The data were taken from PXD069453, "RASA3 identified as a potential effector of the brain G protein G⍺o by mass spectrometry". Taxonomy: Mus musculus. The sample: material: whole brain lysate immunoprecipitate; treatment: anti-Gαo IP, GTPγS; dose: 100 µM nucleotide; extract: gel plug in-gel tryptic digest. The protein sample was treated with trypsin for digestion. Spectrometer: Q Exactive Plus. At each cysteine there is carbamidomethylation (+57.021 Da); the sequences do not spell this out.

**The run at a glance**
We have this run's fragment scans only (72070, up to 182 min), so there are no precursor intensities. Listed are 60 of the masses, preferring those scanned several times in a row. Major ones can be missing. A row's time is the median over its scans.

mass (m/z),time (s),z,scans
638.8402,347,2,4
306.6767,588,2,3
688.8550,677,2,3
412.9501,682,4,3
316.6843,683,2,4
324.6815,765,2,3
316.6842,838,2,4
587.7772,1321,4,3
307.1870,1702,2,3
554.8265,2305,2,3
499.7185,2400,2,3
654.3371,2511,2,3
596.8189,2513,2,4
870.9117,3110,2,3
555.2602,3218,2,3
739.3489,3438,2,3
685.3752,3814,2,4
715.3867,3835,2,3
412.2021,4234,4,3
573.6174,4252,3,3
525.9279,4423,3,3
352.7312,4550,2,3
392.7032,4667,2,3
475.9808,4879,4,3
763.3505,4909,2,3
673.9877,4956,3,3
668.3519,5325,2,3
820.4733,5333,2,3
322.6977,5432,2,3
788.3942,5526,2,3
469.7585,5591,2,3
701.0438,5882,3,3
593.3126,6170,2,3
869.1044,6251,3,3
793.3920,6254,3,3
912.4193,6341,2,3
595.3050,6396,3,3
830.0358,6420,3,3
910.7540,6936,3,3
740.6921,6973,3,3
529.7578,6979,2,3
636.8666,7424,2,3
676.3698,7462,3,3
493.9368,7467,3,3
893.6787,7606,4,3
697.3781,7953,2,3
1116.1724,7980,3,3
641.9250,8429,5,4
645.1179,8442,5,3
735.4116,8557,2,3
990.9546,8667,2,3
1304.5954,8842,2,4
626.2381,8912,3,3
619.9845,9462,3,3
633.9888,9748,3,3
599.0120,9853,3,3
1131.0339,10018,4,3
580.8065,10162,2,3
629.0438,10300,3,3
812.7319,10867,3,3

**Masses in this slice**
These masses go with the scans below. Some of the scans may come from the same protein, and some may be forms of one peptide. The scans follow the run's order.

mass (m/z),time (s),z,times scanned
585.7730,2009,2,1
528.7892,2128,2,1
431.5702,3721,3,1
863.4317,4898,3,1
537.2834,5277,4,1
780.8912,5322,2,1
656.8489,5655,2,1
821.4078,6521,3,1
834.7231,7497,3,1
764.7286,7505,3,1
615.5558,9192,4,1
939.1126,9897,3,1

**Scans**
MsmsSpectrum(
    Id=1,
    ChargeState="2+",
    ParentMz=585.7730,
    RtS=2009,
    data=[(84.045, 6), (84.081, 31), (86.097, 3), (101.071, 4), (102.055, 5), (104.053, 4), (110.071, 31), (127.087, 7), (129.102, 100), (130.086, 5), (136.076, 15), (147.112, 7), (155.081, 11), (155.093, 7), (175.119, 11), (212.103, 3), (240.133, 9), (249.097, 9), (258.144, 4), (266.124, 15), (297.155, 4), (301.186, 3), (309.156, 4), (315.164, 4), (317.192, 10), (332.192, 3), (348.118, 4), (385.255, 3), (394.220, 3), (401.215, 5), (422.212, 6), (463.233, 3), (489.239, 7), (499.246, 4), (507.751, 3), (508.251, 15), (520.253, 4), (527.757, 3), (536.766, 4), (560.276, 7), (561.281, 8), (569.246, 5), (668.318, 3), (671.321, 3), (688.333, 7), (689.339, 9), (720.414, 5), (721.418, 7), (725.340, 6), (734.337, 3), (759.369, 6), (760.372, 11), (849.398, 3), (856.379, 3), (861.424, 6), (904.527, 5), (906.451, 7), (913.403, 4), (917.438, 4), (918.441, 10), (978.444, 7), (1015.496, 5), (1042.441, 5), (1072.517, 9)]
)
Likeliest peptide: KEGFSESSGSR, probability 0.90
Protein: Collagen alpha-5(VI) chain (Col6a5, A6H584)
Fragment ions:
imm. K-NH3: 84.081
y1: 175.119
b2-H2O: 240.133
imm. E-H2O: 84.045
y10: 1042.441
imm. E: 102.055
b3-H2O: 297.155
y9: 913.403
b2: 258.144
b3: 315.164
y8: 856.379

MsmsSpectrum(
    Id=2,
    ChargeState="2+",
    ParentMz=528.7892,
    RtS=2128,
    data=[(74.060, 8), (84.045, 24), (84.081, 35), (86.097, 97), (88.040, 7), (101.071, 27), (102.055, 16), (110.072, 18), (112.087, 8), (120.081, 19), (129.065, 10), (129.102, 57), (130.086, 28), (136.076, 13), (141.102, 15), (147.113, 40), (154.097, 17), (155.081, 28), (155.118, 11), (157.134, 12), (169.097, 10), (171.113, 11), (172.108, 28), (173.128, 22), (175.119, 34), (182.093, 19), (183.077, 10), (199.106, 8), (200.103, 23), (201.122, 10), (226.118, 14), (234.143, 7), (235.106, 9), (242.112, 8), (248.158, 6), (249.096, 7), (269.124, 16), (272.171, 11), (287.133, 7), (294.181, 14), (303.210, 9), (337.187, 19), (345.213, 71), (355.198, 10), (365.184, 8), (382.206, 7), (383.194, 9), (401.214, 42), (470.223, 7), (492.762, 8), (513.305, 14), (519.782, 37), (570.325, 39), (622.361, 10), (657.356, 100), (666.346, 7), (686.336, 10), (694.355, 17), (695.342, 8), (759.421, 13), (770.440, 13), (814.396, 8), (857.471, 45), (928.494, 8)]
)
Likeliest peptide: QASISGPAPTK, probability 0.99
Protein: Synapsin-1 (Syn1, O88935)
Fragment ions:
y7: 657.356
imm. L/I: 86.097
y3: 345.213
y1-H2O: 129.102
y9: 857.471
y1: 147.113
y6: 570.325
precursor-H2O 2+: 519.782
imm. K-NH3: 84.081
a2: 172.108
y1-NH3: 130.086
GP internal: 155.081
a1: 101.071
imm. Q-NH3: 84.045
b2: 200.103
SI-CO internal: 173.128
b2-H2O: 182.093
b8-H2O: 694.355
b3-H2O: 269.124
PA-CO internal: 141.102
GPA internal: 226.118
y5: 513.305
y8: 770.440
PT-CO internal: 171.113
b2-NH3: 183.077
PA internal: 169.097
ISGP internal: 355.198
SI internal: 201.122
b4-NH3: 383.194
SGP internal: 242.112
imm. T: 74.060
b8-NH3: 695.342
PT internal: 199.106
b4-H2O: 382.206
b3: 287.133
b5-NH3: 470.223
y2: 248.158

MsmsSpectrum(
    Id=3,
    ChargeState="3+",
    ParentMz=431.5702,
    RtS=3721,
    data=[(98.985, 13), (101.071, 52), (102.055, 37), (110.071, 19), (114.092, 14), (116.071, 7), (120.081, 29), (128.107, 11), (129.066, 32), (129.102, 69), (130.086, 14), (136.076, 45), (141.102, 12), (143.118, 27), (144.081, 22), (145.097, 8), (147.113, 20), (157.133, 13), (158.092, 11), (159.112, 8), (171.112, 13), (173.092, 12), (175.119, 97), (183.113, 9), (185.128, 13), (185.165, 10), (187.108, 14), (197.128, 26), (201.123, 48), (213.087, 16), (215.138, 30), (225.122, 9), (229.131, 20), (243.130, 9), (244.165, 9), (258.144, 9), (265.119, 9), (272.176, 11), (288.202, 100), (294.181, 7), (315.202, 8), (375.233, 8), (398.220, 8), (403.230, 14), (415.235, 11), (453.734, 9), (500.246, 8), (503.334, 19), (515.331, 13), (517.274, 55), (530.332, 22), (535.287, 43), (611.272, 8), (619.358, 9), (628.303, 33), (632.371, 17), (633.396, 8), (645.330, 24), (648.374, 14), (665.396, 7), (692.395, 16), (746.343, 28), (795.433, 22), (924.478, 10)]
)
Likeliest peptide: KSVYGLQNDIR, probability 0.99
Protein: Regulator of G-protein signaling 7 (Rgs7, O54829)
Fragment ions:
y2: 288.202
y1: 175.119
y4: 517.274
imm. Q: 101.071
imm. Y: 136.076
b5: 535.287
y5-NH3: 628.303
y5: 645.330
y3: 403.230
b6: 648.374
y1-NH3: 158.092
b3: 315.202
y4-NH3: 500.246

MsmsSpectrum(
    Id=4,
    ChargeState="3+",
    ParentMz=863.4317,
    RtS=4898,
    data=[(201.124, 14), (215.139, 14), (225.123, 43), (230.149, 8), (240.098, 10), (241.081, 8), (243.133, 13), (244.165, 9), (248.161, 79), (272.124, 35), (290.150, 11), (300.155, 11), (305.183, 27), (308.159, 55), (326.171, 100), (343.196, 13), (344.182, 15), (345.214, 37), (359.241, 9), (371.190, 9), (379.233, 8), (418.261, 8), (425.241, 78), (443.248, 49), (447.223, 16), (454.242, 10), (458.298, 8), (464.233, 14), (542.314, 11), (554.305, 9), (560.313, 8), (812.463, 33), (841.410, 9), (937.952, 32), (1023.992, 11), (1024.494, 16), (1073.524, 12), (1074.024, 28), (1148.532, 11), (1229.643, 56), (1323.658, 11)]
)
Likeliest peptide: (ac)-VTTVVATPGQGPDRPQEVSYTDTK, probability 0.40; anything else, probability 0.60
Protein: Glycogen synthase kinase-3 beta (Gsk3b, Q9WV60), if the peptide is right
Fragment ions:
b3-H2O: 326.171
y2: 248.161
b4-H2O: 425.241
b4: 443.248
b2-H2O: 225.123
y17 2+: 937.952
y20 2+ M+1: 1074.024
y19 2+ M+1: 1024.494
b3: 344.182
y4: 464.233
a2: 215.139
TV internal: 201.124
b2: 243.133
y20 2+: 1073.524
b5: 542.314
y11: 1323.658
y19 2+: 1023.992
y2-H2O: 230.149

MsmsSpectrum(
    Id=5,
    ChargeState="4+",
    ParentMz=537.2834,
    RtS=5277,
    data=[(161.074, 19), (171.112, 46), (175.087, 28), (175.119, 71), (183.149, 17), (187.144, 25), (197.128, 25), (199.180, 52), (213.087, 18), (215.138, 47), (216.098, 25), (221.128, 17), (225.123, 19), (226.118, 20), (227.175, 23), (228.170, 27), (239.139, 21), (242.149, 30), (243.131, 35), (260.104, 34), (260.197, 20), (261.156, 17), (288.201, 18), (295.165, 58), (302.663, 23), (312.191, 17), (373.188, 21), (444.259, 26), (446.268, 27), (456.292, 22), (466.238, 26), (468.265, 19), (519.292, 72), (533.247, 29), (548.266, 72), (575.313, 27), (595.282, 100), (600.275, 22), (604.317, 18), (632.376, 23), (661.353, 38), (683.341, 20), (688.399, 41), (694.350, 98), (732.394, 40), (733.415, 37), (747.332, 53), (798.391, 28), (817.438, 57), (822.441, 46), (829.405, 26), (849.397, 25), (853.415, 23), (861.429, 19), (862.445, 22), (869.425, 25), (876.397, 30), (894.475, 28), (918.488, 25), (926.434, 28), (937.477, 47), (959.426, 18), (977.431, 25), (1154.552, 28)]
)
Likeliest peptide: VAGMLQRPDQLDKVEQYR, probability 0.90
Protein: Exocyst complex component 3 (Exoc3, Q6KAR6)
Fragment ions:
y4: 595.282
y5: 694.350
y1: 175.119
y7: 937.477
b2: 171.112
y6: 822.441
AGM internal: 260.104
y14 2+: 894.475
y13-NH3 2+: 829.405
y3: 466.238
MLQ internal: 373.188

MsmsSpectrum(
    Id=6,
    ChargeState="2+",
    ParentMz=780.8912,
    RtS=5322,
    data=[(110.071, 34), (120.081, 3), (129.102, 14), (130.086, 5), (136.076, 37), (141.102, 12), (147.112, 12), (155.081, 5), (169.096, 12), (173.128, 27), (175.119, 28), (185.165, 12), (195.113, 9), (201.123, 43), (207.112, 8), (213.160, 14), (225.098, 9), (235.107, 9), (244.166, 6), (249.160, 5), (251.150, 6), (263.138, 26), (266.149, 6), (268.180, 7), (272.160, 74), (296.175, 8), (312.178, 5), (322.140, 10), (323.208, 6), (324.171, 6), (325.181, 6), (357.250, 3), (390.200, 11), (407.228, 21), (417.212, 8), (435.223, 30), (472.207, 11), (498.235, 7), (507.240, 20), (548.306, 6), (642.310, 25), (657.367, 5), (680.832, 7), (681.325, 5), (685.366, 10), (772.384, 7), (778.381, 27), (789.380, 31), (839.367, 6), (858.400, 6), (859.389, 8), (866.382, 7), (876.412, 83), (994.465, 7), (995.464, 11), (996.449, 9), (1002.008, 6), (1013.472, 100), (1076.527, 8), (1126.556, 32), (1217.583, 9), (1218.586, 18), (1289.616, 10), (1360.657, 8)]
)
Likeliest peptide: SLAYIHSFGICHR, probability 0.99
Protein: Glycogen synthase kinase-3 beta (Gsk3b, Q9WV60)
Fragment ions:
y8: 1013.472
y7: 876.412
b3: 272.160
b2: 201.123
imm. Y: 136.076
imm. H: 110.071
y9: 1126.556
y6: 789.380
b4: 435.223
y1: 175.119
a2: 173.128
y5: 642.310
a4: 407.228
y8 2+: 507.240
y8-H2O: 995.464
y3: 472.207
y10: 1289.616
b6: 685.366
AY internal: 235.107
y8-NH3: 996.449
HS internal: 225.098
y11: 1360.657
y7-NH3: 859.389
b4-H2O: 417.212
AY-CO internal: 207.112
y11 2+: 680.832
y8-H2O 2+: 498.235
b5: 548.306
a3: 244.166
IH internal: 251.150
y7-H2O: 858.400
y2: 312.178
a6: 657.367
imm. F: 120.081

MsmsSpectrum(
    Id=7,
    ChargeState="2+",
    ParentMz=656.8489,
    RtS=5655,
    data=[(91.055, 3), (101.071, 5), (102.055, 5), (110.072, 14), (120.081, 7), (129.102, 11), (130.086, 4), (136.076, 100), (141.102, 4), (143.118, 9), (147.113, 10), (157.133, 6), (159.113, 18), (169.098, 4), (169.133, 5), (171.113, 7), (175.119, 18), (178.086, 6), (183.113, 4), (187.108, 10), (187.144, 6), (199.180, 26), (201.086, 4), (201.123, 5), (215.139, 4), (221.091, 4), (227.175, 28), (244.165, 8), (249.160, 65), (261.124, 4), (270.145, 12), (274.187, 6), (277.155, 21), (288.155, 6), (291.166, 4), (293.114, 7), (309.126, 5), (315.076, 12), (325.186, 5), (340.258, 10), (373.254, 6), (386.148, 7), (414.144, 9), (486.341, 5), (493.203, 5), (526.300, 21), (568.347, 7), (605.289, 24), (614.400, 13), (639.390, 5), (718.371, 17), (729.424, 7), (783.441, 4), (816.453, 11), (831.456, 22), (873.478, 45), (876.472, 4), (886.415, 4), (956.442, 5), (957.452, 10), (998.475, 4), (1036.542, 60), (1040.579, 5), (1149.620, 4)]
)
Likeliest peptide: YLYGSDQLVVR, probability 0.99
Protein: a variant or close relative of Synaptotagmin-3 (Syt3, O35681)
Fragment ions:
imm. Y: 136.076
a2: 249.160
y9: 1036.542
y8: 873.478
b2: 277.155
y1: 175.119
y5: 614.400
y7: 816.453
y6: 729.424
y2: 274.187
y3: 373.254
imm. Q: 101.071
y4: 486.341
y10: 1149.620
YG internal: 221.091

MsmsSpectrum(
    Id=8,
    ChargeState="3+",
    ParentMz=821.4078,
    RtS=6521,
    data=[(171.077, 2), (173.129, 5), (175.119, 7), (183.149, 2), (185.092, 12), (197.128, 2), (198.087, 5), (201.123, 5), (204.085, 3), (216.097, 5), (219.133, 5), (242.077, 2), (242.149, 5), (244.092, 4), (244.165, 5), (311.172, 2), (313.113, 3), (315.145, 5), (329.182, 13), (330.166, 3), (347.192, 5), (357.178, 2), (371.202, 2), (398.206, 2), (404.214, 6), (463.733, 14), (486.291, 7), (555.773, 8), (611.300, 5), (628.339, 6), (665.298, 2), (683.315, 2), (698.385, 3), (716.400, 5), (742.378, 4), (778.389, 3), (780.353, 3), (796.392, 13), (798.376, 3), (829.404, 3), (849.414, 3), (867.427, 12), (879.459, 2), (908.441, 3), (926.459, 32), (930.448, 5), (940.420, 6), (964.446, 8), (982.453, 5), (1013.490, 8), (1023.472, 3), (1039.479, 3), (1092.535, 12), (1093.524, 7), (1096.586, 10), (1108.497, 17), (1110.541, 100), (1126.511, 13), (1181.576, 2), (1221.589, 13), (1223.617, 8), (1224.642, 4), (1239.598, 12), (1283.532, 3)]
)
Likeliest peptide: AGGGPGSQALAGDSLIPSPSLEESHK, probability 0.99
Protein: C-Jun-amino-terminal kinase-interacting protein 2 (Mapk8ip2, Q9ERE9)
Fragment ions:
y10: 1110.541
y8: 926.459
b14-H2O: 1108.497
y8 2+: 463.733
b10: 796.392
b14: 1126.511
b15-H2O: 1221.589
PS internal: 185.092
b11: 867.427
b15: 1239.598
y10-H2O: 1092.535
y11: 1223.617
y10 2+: 555.773
y9: 1013.490
y10-NH3: 1093.524
PSPSLE internal: 611.300
LAG internal: 242.149
SQ internal: 216.097
SL internal: 201.123
y5 2+: 315.145
SQ-H2O internal: 198.087
SL-CO internal: 173.129
AGD internal: 244.092
y6: 742.378
y7: 829.404
b10-H2O: 778.389
b11-H2O: 849.414
y8-H2O: 908.441
SLE internal: 330.166
b13: 1039.479
y3: 371.202
b9: 683.315
LAGD internal: 357.178
b9-H2O: 665.298

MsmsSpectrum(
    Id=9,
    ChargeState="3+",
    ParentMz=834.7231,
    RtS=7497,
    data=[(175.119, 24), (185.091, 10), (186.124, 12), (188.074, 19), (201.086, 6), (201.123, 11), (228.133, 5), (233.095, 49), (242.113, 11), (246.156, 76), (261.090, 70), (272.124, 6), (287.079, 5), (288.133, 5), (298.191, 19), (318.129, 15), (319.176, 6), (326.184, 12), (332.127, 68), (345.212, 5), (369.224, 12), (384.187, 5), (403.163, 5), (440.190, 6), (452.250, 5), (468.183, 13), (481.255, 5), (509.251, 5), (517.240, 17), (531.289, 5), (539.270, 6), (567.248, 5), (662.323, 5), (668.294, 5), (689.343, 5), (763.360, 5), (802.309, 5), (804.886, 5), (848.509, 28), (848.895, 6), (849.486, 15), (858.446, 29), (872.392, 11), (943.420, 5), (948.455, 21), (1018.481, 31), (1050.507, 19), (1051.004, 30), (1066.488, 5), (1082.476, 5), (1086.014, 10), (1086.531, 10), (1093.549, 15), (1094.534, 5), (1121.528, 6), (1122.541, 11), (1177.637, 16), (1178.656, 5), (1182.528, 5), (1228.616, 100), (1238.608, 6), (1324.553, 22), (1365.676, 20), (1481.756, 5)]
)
Likeliest peptide: MEAAGFTVSGADHPICPVMLGDAR, probability 0.99
Protein: 2-amino-3-ketobutyrate coenzyme A ligase, mitochondrial (Gcat, O88986)
Fragment ions:
y11: 1228.616
y2: 246.156
b2: 261.090
b3: 332.127
a2: 233.095
y9: 1018.481
y20 2+ M+1: 1051.004
y8: 858.446
y1: 175.119
y18 2+: 948.455
y12: 1365.676
y20 2+: 1050.507
TV internal: 201.123
y21 2+: 1086.014
EA internal: 201.086
y22 2+: 1121.528
EAA internal: 272.124
y5: 531.289
b4: 403.163
y15 2+: 804.886
y6: 662.323

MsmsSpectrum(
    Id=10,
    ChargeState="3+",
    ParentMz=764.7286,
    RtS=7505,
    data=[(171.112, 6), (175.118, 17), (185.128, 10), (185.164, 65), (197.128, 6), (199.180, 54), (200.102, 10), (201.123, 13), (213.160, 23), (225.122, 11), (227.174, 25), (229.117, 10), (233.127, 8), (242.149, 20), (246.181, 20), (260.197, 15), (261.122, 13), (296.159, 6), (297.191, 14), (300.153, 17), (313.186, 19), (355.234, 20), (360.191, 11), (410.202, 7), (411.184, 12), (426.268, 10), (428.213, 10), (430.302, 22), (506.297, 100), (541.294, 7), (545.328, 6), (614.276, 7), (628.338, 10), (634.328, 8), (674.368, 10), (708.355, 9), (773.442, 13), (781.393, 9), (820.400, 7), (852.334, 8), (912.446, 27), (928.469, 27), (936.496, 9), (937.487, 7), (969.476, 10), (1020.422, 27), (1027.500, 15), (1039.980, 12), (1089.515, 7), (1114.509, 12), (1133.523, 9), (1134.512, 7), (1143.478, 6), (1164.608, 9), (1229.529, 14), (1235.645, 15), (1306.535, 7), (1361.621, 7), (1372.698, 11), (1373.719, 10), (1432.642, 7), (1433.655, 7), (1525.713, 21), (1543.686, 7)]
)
Likeliest peptide: ILQALDLPAKDSN(deam)GFSDPYVK, probability 0.98
Protein: Synaptotagmin-3 (Syt3, O35681)
Fragment ions:
y4: 506.297
a2: 199.180
y8: 912.446
b2: 227.174
y14: 1525.713
y2: 246.181
b3: 355.234
LQA internal: 313.186
ALD internal: 300.153
y11: 1229.529
PAK internal: 297.191
y10: 1114.509
PYV internal: 360.191
y18 2+: 969.476
b4: 426.268
y7 2+: 428.213
y6: 708.355
PAKDSN(deam) internal: 614.276

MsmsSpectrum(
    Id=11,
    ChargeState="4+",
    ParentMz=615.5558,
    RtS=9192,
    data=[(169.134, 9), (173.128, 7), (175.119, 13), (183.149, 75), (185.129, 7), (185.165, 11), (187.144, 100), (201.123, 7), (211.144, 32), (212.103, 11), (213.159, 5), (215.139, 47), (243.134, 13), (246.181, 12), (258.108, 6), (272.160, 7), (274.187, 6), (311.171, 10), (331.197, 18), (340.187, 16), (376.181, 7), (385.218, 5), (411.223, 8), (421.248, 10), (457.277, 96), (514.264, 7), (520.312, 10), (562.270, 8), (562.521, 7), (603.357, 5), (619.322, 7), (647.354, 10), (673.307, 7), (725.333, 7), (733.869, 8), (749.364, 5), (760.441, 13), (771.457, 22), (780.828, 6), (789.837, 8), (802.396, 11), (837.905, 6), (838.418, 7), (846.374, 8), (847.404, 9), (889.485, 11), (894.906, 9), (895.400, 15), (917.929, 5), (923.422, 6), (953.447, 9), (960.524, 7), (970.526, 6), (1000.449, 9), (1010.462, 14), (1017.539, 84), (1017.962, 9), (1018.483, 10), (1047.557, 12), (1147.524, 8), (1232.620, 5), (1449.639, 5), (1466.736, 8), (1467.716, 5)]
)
Likeliest peptide: LTPLEACAHSFFDELRDPNVK, probability 0.99
Protein: Glycogen synthase kinase-3 beta (Gsk3b, Q9WV60)
Fragment ions:
a2: 187.144
y4: 457.277
b2: 215.139
PLE internal: 340.187
y2: 246.181
y13 2+: 802.396
y7 2+: 421.248
PNV internal: 311.171
y17 2+: 1017.962
y16 2+: 953.447
PLEA internal: 411.223
y12: 1466.736
y12 2+: 733.869
DELR internal: 514.264
b8-H2O: 838.418
y8: 970.526
LRD internal: 385.218
y15 2+: 917.929
y10: 1232.620

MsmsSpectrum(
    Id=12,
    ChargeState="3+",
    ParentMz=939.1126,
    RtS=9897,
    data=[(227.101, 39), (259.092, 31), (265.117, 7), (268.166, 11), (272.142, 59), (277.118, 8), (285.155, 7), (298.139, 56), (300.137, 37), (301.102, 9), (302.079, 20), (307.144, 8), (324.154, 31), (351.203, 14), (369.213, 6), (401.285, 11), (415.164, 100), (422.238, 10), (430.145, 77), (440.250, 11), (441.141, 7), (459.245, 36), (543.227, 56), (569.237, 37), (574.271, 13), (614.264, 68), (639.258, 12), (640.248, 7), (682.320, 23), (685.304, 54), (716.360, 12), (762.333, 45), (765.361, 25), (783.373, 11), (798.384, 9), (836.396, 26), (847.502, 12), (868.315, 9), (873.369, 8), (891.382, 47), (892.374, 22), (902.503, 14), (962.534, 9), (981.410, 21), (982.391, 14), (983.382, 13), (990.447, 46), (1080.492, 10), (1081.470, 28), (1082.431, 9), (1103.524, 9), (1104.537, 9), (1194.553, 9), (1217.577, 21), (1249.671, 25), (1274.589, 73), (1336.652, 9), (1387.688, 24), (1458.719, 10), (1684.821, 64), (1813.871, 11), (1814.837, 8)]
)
Likeliest peptide: no confident match

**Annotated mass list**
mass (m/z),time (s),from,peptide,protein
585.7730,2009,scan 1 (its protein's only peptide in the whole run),KEGFSESSGSR,Col6a5 (rests on one peptide)
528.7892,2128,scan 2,QASISGPAPTK,Syn1
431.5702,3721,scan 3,KSVYGLQNDIR,Rgs7
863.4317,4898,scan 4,(ac)-VTTVVATPGQGPDRPQEVSYTDTK (only a guess),"Gsk3b, if the peptide is right"
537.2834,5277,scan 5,VAGMLQRPDQLDKVEQYR,Exoc3
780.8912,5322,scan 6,SLAYIHSFGICHR,Gsk3b
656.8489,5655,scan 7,YLYGSDQLVVR,a variant or close relative of Syt3
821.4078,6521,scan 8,AGGGPGSQALAGDSLIPSPSLEESHK,Mapk8ip2
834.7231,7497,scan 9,MEAAGFTVSGADHPICPVMLGDAR,Gcat
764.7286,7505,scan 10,ILQALDLPAKDSN(deam)GFSDPYVK,Syt3
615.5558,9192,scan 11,LTPLEACAHSFFDELRDPNVK,Gsk3b
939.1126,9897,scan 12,no label,-

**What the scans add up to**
- Scans 6 and 11: 2 peptides of Glycogen synthase kinase-3 beta (Gsk3b, Q9WV60). These scans cover residues 168-180 and 329-349 of its 420 residues. Scan 4 may belong here too.
- Scans 7 and 10: 2 peptides of Synaptotagmin-3 (Syt3, O35681) or of its close relatives.